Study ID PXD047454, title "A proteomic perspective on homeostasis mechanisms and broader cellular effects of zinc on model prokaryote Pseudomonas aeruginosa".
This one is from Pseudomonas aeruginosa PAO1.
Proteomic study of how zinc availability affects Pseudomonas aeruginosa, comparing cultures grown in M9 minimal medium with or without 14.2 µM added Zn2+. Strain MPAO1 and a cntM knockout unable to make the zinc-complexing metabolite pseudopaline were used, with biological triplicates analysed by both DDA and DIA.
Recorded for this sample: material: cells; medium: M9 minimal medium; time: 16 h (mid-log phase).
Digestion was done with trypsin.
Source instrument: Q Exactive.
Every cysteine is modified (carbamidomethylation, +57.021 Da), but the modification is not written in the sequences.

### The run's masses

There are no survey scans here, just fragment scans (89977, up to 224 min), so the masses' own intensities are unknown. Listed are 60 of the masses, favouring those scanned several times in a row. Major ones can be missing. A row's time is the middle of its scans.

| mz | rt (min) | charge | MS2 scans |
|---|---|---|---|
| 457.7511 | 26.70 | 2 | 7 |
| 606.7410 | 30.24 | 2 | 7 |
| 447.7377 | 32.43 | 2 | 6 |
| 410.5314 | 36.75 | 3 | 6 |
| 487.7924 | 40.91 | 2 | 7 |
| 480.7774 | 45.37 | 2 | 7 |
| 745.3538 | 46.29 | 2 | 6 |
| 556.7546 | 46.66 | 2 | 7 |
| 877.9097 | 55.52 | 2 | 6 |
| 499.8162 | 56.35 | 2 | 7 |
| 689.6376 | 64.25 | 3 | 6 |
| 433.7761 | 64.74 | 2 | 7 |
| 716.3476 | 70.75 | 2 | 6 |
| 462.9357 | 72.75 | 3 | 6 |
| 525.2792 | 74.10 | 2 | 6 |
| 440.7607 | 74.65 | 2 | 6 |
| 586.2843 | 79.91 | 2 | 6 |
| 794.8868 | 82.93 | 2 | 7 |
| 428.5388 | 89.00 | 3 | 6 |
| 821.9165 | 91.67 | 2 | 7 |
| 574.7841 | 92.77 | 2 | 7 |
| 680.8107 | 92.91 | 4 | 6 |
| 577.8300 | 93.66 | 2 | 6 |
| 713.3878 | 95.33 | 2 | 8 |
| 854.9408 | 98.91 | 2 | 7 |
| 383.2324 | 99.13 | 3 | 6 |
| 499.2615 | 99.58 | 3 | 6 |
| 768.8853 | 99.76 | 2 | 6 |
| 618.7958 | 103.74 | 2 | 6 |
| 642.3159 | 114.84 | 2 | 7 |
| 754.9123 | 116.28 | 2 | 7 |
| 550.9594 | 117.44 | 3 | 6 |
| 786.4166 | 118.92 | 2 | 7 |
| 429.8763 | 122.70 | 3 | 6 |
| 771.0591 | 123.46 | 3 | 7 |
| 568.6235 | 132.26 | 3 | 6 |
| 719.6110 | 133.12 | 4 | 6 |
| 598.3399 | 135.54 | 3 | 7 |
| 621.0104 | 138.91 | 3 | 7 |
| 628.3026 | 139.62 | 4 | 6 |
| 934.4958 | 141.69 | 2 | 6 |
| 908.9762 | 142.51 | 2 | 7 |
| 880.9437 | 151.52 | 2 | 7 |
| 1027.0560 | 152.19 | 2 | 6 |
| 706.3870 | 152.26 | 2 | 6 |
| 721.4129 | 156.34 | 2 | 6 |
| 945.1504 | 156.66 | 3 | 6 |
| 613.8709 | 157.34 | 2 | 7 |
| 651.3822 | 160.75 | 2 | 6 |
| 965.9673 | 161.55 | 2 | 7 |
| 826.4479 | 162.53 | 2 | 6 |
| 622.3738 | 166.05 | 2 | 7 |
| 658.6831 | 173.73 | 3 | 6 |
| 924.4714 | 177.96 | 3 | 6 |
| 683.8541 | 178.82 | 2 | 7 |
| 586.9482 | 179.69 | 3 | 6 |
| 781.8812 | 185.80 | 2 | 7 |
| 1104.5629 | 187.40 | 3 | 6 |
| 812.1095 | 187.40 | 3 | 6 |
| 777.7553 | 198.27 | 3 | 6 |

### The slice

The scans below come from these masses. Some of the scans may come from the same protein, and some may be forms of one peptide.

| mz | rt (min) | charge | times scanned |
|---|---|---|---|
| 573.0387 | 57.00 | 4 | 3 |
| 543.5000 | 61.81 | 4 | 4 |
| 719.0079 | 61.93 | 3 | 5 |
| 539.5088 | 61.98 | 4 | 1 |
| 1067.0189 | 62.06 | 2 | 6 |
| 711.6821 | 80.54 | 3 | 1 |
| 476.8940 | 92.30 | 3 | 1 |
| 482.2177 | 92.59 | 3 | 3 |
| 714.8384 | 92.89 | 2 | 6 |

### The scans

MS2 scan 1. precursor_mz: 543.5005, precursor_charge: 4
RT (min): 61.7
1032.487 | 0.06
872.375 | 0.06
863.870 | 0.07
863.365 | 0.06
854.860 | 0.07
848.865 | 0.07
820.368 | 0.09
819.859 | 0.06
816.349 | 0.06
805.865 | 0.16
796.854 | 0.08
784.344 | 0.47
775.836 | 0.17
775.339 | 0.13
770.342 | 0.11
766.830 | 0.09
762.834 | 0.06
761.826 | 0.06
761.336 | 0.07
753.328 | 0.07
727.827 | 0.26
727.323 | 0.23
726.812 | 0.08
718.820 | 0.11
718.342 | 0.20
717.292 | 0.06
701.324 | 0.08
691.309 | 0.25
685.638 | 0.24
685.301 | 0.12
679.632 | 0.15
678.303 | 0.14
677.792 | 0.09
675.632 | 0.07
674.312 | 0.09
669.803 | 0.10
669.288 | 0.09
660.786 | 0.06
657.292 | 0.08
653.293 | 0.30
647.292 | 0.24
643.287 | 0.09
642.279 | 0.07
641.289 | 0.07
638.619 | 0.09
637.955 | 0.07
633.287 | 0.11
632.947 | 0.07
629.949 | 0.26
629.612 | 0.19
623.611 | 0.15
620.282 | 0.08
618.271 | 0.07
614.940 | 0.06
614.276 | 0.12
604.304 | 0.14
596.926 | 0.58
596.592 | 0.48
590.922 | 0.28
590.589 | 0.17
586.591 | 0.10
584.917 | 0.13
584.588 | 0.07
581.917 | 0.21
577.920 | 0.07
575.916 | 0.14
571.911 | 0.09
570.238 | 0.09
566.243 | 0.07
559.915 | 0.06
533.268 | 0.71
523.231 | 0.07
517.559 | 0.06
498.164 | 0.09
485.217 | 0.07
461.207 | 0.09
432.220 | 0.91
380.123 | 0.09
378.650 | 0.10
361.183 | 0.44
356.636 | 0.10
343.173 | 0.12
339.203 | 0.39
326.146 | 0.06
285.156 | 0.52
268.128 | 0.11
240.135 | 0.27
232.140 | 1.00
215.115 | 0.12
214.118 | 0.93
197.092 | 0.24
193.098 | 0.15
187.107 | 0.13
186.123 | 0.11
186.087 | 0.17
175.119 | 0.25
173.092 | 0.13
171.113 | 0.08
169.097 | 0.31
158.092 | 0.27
Fragment annotation:
- 175.12: y1
- 232.14: y2
- 361.18: y3
- 432.22: y4
- 533.27: y5
- 718.34: y7
- 523.23: y15+++
- 596.59: y17+++
- 629.61: y18+++
- 653.29: y19+++
- 691.31: y20+++
- 214.12: b2
- 285.16: b3
- 604.30: b6
- 669.80: b13++
- 727.32: b14++
- 784.34: b15++
- 819.86: b16++
- 158.09: y1-NH3
- 215.12: y2-NH3
- 343.17: y3-H2O
- 701.32: y7-NH3
- 816.35: y8-NH3
- 197.09: b2-NH3
- 268.13: b3-NH3
- 775.34: b15-H2O++
- 775.84: b15-NH3++
- 186.12: a2
- 171.11: internal-AV
- 173.09: internal-AT
- 186.09: internal-NA
- 596.93: y17+++ M+1
- 629.95: y18+++ M+1
- 727.83: b14++ M+1
- 820.37: b16++ M+1
Candidates:
#1 VNAVGYGESRPVADNATAEGR with a calcium ion in place of two protons (+37.947 Da) (unlocalised) (90%)

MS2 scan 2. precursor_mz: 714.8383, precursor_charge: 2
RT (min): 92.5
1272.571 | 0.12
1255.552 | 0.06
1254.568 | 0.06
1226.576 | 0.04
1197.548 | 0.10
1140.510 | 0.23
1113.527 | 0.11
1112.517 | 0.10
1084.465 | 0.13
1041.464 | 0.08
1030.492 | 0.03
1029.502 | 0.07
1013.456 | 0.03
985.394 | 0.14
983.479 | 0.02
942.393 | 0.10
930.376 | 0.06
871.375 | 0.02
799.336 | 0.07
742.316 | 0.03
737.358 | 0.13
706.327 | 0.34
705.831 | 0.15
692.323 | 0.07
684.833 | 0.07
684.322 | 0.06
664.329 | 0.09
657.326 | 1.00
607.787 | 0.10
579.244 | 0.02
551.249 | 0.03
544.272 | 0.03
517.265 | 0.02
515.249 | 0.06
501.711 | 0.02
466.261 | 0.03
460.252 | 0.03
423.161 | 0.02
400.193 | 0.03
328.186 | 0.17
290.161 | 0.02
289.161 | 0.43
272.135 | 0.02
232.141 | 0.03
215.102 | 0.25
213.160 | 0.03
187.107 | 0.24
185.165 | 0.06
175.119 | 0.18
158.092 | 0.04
Fragment annotation:
- 175.12: y1
- 232.14: y2
- 289.16: y3
- 517.27: y5
- 737.36: y7
- 501.71: y9++
- 551.25: y10++
- 607.79: y11++
- 657.33: y12++
- 215.10: b2
- 328.19: b3
- 692.32: b6
- 1140.51: b10
- 1197.55: b11
- 1254.57: b12
- 158.09: y1-NH3
- 272.14: y3-NH3
- 400.19: y4-H2O
- 985.39: y9-NH3
- 1084.47: y10-NH3
- 187.11: a2
- 664.33: a6
- 1112.52: a10
- 705.83: prec-H2O++
- 706.33: prec-NH3++
- 185.17: internal-VL-CO
- 213.16: internal-VL
- 1113.53: a10 M+1
Candidates:
#1 DVLVNEYGVEGGR, carrying a sodium ion in place of a proton (+21.982 Da) at an undetermined site (90%)

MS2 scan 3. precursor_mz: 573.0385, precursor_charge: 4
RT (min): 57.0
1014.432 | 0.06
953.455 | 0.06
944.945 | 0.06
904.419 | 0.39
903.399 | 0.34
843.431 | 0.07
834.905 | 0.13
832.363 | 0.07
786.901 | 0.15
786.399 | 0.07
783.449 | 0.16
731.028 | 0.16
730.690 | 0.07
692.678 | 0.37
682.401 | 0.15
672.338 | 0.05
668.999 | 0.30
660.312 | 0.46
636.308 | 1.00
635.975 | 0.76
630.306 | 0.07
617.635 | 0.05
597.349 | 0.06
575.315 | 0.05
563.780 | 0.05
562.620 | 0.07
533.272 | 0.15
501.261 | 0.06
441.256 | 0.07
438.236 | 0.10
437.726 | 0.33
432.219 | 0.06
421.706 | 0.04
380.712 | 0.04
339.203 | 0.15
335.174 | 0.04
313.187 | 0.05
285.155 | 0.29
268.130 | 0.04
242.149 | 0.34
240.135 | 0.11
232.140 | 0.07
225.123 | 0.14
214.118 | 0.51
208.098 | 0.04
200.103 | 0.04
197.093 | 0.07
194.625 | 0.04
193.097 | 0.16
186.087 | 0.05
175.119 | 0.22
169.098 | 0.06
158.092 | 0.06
Fragment annotation: -
Candidates: unassigned

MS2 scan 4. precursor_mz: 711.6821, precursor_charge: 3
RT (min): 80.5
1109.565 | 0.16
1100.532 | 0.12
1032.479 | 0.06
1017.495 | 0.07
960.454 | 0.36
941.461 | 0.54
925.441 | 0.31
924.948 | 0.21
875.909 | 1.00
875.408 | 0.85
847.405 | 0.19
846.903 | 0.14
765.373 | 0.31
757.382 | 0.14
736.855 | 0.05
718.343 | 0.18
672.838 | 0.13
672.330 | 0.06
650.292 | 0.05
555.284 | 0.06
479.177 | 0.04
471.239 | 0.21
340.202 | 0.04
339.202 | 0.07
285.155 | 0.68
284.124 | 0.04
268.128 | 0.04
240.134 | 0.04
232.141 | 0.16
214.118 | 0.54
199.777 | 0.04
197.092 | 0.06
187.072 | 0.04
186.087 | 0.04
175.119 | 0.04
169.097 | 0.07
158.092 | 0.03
Relative to scan 1, this peptide measures about 37.95 Da lighter. Shared peaks include that scan's b2, b3, y1, y2 and y7. Shifted by that mass, divided by the ion's charge: scan 1's b15++ to 765.37.
Fragment annotation:
- 175.12: y1
- 232.14: y2
- 718.34: y7
- 1100.53: y11
- 672.33: y13++
- 736.86: y14++
- 846.90: y16++
- 875.41: y17++
- 924.95: y18++
- 960.45: y19++
- 1017.50: y20++
- 214.12: b2
- 285.16: b3
- 765.37: b15++
- 158.09: y1-NH3
- 197.09: b2-NH3
- 268.13: b3-NH3
- 186.09: internal-NA
- 187.07: internal-GE
- 847.41: y16++ M+1
- 875.91: y17++ M+1
Candidates:
#1 VNAVGYGESRPVADNATAEGR (99%)

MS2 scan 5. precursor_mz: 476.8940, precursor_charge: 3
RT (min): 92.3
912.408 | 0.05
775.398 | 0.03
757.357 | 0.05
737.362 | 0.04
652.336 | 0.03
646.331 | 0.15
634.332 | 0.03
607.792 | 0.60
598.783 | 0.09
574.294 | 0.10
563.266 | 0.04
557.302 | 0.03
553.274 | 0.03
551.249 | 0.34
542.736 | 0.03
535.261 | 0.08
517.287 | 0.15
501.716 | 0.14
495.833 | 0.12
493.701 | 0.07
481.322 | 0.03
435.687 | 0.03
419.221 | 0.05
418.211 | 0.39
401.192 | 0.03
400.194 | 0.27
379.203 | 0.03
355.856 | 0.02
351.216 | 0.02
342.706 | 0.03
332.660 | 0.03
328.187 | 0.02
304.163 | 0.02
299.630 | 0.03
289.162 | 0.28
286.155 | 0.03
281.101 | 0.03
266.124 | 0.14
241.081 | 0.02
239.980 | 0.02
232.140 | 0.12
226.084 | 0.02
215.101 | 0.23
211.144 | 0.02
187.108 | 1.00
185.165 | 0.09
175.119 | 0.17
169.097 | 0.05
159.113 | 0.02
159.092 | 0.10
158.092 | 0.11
Same neutral mass as scan 2, in a different charge state and at about the same time. Shared peaks include that scan's b3, y1, y2, y3, y7, y9++, y10++ and y11++.
Fragment annotation:
- 175.12: y1
- 232.14: y2
- 289.16: y3
- 574.29: y6
- 737.36: y7
- 501.72: y9++
- 551.25: y10++
- 607.79: y11++
- 215.10: b2
- 328.19: b3
- 912.41: b8
- 158.09: y1-NH3
- 400.19: y4-H2O
- 435.69: y8-H2O++
- 542.74: y10-NH3++
- 598.78: y11-H2O++
- 187.11: a2
Candidates:
#1 DVLVNEYGVEGGR with a sodium ion in place of a proton (+21.982 Da) (unlocalised) (90%)

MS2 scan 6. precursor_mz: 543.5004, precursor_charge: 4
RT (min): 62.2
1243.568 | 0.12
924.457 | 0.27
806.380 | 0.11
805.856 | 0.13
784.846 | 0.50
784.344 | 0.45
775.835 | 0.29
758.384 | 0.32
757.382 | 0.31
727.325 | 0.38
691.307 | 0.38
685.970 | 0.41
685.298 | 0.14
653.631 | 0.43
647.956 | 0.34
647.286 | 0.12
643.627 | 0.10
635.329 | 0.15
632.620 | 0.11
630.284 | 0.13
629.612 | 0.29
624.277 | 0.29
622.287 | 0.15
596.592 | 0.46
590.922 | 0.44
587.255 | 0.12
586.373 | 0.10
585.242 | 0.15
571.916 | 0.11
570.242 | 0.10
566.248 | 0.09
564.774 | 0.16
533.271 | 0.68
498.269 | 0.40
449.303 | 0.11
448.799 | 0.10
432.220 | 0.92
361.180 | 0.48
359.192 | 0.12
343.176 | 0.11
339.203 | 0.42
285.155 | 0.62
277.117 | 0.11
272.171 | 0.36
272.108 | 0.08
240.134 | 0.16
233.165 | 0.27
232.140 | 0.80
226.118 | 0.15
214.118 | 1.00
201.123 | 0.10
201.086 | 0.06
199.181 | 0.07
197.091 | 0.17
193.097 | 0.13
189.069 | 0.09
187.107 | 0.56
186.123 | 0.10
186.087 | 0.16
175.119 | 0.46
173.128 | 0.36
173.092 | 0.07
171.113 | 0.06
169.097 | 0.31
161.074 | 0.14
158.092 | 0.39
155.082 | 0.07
The same precursor as scan 1. A modification may sit on another residue here, which would move the fragments between the two sites. Recurring here: scan 1's b15++, y1, y2, y3, y4, y5, y17+++ and y18+++.
Fragment annotation:
- 175.12: y1
- 232.14: y2
- 361.18: y3
- 432.22: y4
- 533.27: y5
- 691.31: y13++
- 596.59: y17+++
- 629.61: y18+++
- 214.12: b2
- 285.16: b3
- 727.33: b14++
- 784.34: b15++
- 158.09: y1-NH3
- 343.18: y3-H2O
- 197.09: b2-NH3
- 775.84: b15-NH3++
- 186.12: a2
- 155.08: internal-AT-H2O
- 171.11: internal-AV
- 173.09: internal-AT
- 186.09: internal-NA
- 201.09: internal-AE
- 784.85: b15++ M+1
Candidates:
#1 VNAVGYGESRPVADNATAEGR plus a calcium ion in place of two protons (+37.947 Da), site not determined (90%)

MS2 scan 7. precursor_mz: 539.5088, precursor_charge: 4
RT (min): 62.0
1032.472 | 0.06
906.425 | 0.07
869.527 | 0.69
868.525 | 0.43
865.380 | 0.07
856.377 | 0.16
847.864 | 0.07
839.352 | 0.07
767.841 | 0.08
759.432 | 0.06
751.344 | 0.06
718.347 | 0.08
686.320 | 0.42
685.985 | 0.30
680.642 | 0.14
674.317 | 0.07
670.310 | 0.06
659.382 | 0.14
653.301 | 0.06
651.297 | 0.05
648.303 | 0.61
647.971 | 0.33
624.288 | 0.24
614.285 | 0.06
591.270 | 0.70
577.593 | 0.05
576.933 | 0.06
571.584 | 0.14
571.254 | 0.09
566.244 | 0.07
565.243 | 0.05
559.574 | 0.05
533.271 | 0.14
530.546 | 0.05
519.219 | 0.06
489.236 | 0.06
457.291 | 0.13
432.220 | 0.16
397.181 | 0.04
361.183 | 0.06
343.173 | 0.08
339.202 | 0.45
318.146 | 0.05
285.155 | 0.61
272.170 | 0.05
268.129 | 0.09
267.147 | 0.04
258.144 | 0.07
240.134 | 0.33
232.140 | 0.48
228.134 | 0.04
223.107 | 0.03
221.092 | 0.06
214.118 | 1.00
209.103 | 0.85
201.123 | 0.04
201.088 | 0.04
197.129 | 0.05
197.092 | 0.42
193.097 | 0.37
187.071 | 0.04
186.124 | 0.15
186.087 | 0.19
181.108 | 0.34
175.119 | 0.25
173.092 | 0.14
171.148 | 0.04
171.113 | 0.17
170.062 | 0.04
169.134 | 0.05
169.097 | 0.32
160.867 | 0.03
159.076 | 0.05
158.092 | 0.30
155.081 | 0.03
Against scan 4, this peptide measures about 21.98 Da heavier. Shared peaks include scan 4's b2, b3, y1, y2 and y7.
Fragment annotation:
- 175.12: y1
- 232.14: y2
- 361.18: y3
- 432.22: y4
- 533.27: y5
- 718.35: y7
- 591.27: y17+++
- 624.29: y18+++
- 647.97: y19+++
- 685.99: y20+++
- 214.12: b2
- 285.16: b3
- 158.09: y1-NH3
- 343.17: y3-H2O
- 197.09: b2-NH3
- 267.15: b3-H2O
- 268.13: b3-NH3
- 767.84: b15-NH3++
- 186.12: a2
- 155.08: internal-AT-H2O
- 159.08: internal-AD-CO
- 169.13: internal-PV-CO
- 171.11: internal-AV
- 173.09: internal-AT
- 186.09: internal-NA
- 187.07: internal-AD
- 193.10: internal-GY-CO
- 197.13: internal-PV
- 201.09: internal-AE
- 221.09: internal-GY
- 228.13: internal-AVG
- 648.30: y19+++ M+1
- 686.32: y20+++ M+1
Candidates:
#1 VNAVGYGESRPVADNATAEGR plus a sodium ion in place of a proton (+21.982 Da), site not determined (90%)

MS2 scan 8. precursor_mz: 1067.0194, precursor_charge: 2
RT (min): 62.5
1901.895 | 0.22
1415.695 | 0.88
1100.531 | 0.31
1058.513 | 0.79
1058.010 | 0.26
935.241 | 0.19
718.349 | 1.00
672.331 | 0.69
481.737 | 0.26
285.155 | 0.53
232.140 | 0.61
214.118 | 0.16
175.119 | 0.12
The same neutral mass as scan 4, in a different charge state, but 18 min earlier. Recurring here: scan 4's b2, b3, y1, y2, y7, y11 and y13++.
Fragment annotation:
- 175.12: y1
- 232.14: y2
- 718.35: y7
- 1100.53: y11
- 672.33: y13++
- 214.12: b2
- 285.16: b3
- 1415.70: b14
- 1901.90: b19
- 1058.01: prec-H2O++
- 1058.51: prec-NH3++
Candidates:
#1 VNAVGYGESRPVADNATAEGR (90%)

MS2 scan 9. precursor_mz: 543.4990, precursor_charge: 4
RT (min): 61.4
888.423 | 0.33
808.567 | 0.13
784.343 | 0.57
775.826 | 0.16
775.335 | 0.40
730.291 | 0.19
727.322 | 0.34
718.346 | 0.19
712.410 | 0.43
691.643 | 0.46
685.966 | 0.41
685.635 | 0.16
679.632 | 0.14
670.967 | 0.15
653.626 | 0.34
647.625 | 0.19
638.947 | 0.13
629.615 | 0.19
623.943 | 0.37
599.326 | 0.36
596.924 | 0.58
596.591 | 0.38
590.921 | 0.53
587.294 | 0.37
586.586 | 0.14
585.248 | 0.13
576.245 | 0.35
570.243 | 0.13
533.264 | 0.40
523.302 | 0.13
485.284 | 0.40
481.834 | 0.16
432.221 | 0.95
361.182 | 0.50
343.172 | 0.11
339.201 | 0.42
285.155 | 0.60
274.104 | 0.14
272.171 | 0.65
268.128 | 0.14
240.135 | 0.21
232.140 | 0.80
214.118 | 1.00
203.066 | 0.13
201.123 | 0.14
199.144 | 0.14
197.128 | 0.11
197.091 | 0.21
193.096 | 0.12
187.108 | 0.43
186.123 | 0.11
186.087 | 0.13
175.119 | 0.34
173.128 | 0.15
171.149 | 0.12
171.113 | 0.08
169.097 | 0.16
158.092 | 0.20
The same precursor as scan 6. A modification may sit on another residue here, which would move the fragments between the two sites. Recurring here: that scan's b15++, y1, y2, y3, y4, y5, y17+++ and y18+++.
Fragment annotation:
- 175.12: y1
- 232.14: y2
- 361.18: y3
- 432.22: y4
- 533.26: y5
- 718.35: y7
- 596.59: y17+++
- 629.62: y18+++
- 214.12: b2
- 285.16: b3
- 727.32: b14++
- 784.34: b15++
- 158.09: y1-NH3
- 343.17: y3-H2O
- 197.09: b2-NH3
- 268.13: b3-NH3
- 576.25: b11-NH3++
- 775.34: b15-H2O++
- 775.83: b15-NH3++
- 186.12: a2
- 171.11: internal-AV
- 186.09: internal-NA
- 197.13: internal-PV
- 596.92: y17+++ M+1
Candidates:
#1 VNAVGYGESRPVADNATAEGR with a calcium ion in place of two protons (+37.947 Da) (unlocalised) (90%)

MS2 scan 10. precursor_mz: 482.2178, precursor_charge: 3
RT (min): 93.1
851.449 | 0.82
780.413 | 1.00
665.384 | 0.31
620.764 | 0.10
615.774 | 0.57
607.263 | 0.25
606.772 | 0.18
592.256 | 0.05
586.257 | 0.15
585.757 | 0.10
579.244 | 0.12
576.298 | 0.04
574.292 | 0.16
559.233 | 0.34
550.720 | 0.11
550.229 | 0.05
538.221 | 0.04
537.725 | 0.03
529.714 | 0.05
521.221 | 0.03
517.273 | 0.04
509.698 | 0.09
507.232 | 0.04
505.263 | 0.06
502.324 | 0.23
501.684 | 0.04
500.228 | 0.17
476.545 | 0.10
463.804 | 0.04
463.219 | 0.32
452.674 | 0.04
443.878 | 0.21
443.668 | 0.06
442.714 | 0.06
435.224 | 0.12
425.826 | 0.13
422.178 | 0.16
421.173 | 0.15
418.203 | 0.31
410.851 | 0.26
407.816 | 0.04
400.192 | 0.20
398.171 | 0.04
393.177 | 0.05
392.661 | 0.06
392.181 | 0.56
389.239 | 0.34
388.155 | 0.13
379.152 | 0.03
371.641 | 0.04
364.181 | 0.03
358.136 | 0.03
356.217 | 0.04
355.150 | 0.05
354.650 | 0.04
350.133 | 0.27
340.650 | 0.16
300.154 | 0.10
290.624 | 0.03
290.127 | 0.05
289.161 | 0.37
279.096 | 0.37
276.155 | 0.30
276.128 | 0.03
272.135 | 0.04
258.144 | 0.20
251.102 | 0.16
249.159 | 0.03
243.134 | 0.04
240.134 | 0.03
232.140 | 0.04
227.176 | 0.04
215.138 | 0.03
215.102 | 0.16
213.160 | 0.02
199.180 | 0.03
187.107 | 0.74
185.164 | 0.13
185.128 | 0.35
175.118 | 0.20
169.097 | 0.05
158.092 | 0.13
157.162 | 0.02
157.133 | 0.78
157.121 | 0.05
Compared with scan 2, this peptide measures about 15.97 Da heavier. Shared peaks include that scan's b2, y1, y2, y3 and y5. Shifted by that mass, divided by the ion's charge: that scan's y9++ to 509.70, y10++ to 559.23, y11++ to 615.77.
Fragment annotation:
- 175.12: y1
- 232.14: y2
- 289.16: y3
- 418.20: y4
- 517.27: y5
- 574.29: y6
- 452.67: y8++
- 509.70: y9++
- 559.23: y10++
- 615.77: y11++
- 410.85: y11+++
- 443.88: y12+++
- 215.10: b2
- 158.09: y1-NH3
- 272.14: y3-NH3
- 400.19: y4-H2O
- 443.67: y8-H2O++
- 550.23: y10-H2O++
- 550.72: y10-NH3++
- 606.77: y11-H2O++
- 607.26: y11-NH3++
- 187.11: a2
- 476.55: prec-NH3+++
Candidates:
#1 DVLVNEYGVEGGR with a calcium ion in place of two protons (+37.947 Da) (unlocalised) (90%)

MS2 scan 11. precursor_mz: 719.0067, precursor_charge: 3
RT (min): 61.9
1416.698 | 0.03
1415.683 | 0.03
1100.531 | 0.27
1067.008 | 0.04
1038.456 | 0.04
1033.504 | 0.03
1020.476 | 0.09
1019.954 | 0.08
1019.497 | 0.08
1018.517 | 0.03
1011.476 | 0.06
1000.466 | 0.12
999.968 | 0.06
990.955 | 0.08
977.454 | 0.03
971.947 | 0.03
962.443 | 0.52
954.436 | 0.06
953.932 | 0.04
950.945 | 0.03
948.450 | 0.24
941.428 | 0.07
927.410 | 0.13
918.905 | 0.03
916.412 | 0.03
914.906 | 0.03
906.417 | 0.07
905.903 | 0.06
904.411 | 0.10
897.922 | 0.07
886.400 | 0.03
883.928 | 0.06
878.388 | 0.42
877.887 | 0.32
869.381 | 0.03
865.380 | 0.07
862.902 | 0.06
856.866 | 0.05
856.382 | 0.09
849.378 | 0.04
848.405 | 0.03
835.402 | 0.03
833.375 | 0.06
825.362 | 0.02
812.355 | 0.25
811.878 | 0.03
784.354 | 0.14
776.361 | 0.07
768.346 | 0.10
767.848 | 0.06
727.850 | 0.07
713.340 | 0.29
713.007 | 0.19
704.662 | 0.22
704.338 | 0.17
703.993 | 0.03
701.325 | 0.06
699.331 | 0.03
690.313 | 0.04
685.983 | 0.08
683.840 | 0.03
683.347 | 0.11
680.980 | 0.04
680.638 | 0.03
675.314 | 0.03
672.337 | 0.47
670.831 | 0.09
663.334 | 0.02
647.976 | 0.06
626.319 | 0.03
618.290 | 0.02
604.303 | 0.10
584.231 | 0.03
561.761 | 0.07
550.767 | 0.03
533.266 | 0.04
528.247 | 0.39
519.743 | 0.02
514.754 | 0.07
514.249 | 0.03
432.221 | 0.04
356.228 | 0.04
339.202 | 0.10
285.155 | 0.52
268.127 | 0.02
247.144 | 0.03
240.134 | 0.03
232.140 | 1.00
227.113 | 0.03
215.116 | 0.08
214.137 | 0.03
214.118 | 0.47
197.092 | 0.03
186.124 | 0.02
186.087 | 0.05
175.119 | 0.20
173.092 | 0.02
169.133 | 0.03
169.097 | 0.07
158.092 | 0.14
The same neutral mass as scan 7, at another charge and at about the same time. Recurring here: that scan's b2, b3, y1, y2, y4, y5, y19+++ and y20+++.
Fragment annotation:
- 175.12: y1
- 232.14: y2
- 432.22: y4
- 533.27: y5
- 833.38: y8
- 904.41: y9
- 1100.53: y11
- 550.77: y11++
- 672.34: y13++
- 886.40: y17++
- 647.98: y19+++
- 685.98: y20+++
- 214.12: b2
- 285.16: b3
- 604.30: b6
- 812.36: b8
- 528.25: b10++
- 776.36: b15++
- 811.88: b16++
- 897.92: b18++
- 962.44: b19++
- 990.96: b20++
- 158.09: y1-NH3
- 215.12: y2-NH3
- 701.33: y7-NH3
- 663.33: y13-H2O++
- 849.38: y16-NH3++
- 877.89: y17-NH3++
- 1019.95: y20-NH3++
- 197.09: b2-NH3
- 268.13: b3-NH3
- 1038.46: b10-NH3
- 767.85: b15-NH3++
- 953.93: b19-NH3++
- 186.12: a2
- 784.35: a8
- 713.01: prec-H2O+++
- 713.34: prec-NH3+++
- 173.09: internal-AT
- 186.09: internal-NA
- 768.35: b15-NH3++ M+1
- 878.39: y17-NH3++ M+1
- 954.44: b19-NH3++ M+1
Candidates:
#1 VNAVGYGESRPVADNATAEGR with a sodium ion in place of a proton (+21.982 Da); the site is not settled (90%)

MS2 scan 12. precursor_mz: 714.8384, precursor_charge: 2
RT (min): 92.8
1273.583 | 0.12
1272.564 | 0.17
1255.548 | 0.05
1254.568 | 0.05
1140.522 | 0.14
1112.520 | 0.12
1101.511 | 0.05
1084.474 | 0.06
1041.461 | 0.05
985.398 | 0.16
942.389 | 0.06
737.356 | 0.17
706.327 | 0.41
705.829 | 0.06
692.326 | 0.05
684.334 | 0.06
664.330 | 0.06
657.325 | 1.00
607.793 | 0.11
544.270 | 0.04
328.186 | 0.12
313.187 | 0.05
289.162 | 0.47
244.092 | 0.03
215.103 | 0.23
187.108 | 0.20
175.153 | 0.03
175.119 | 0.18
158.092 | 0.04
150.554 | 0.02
Same precursor as scan 2 and at about the same time. Shared peaks include scan 2's b6, b10, b12, y1, y3, y7, y11++ and y12++.
Fragment annotation:
- 175.12: y1
- 289.16: y3
- 737.36: y7
- 1101.51: y10
- 607.79: y11++
- 657.33: y12++
- 215.10: b2
- 328.19: b3
- 692.33: b6
- 1140.52: b10
- 1254.57: b12
- 158.09: y1-NH3
- 985.40: y9-NH3
- 1084.47: y10-NH3
- 187.11: a2
- 664.33: a6
- 1112.52: a10
- 705.83: prec-H2O++
- 706.33: prec-NH3++
- 244.09: internal-EGG
Candidates:
#1 DVLVNEYGVEGGR + a sodium ion in place of a proton (+21.982 Da) (site open) (90%)

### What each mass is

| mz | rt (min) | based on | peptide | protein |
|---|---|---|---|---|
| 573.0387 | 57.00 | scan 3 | no label | - |
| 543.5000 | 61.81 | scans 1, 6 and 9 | VNAVGYGESRPVADNATAEGR plus a calcium ion in place of two protons (+37.947 Da), site not determined | oprF |
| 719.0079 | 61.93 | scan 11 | VNAVGYGESRPVADNATAEGR and a sodium ion in place of a proton (+21.982 Da), position not fixed by the fragments | oprF |
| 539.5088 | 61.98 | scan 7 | VNAVGYGESRPVADNATAEGR with a sodium ion in place of a proton (+21.982 Da); the site is not settled | oprF |
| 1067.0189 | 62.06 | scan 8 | VNAVGYGESRPVADNATAEGR | oprF |
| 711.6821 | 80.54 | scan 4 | VNAVGYGESRPVADNATAEGR | oprF |
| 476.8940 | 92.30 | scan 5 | DVLVNEYGVEGGR + a sodium ion in place of a proton (+21.982 Da) (site open) | oprF |
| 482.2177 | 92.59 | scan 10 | DVLVNEYGVEGGR, carrying a calcium ion in place of two protons (+37.947 Da) at an undetermined site | oprF |
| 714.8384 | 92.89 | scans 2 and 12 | DVLVNEYGVEGGR plus a sodium ion in place of a proton (+21.982 Da), site not determined | oprF |

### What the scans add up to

- Scans 1, 2, 4, 5, 6, 7, 8, 9, 10, 11 and 12: 2 peptides of Outer membrane porin F (oprF, P13794). These scans cover residues 302-335 of its 350 residues.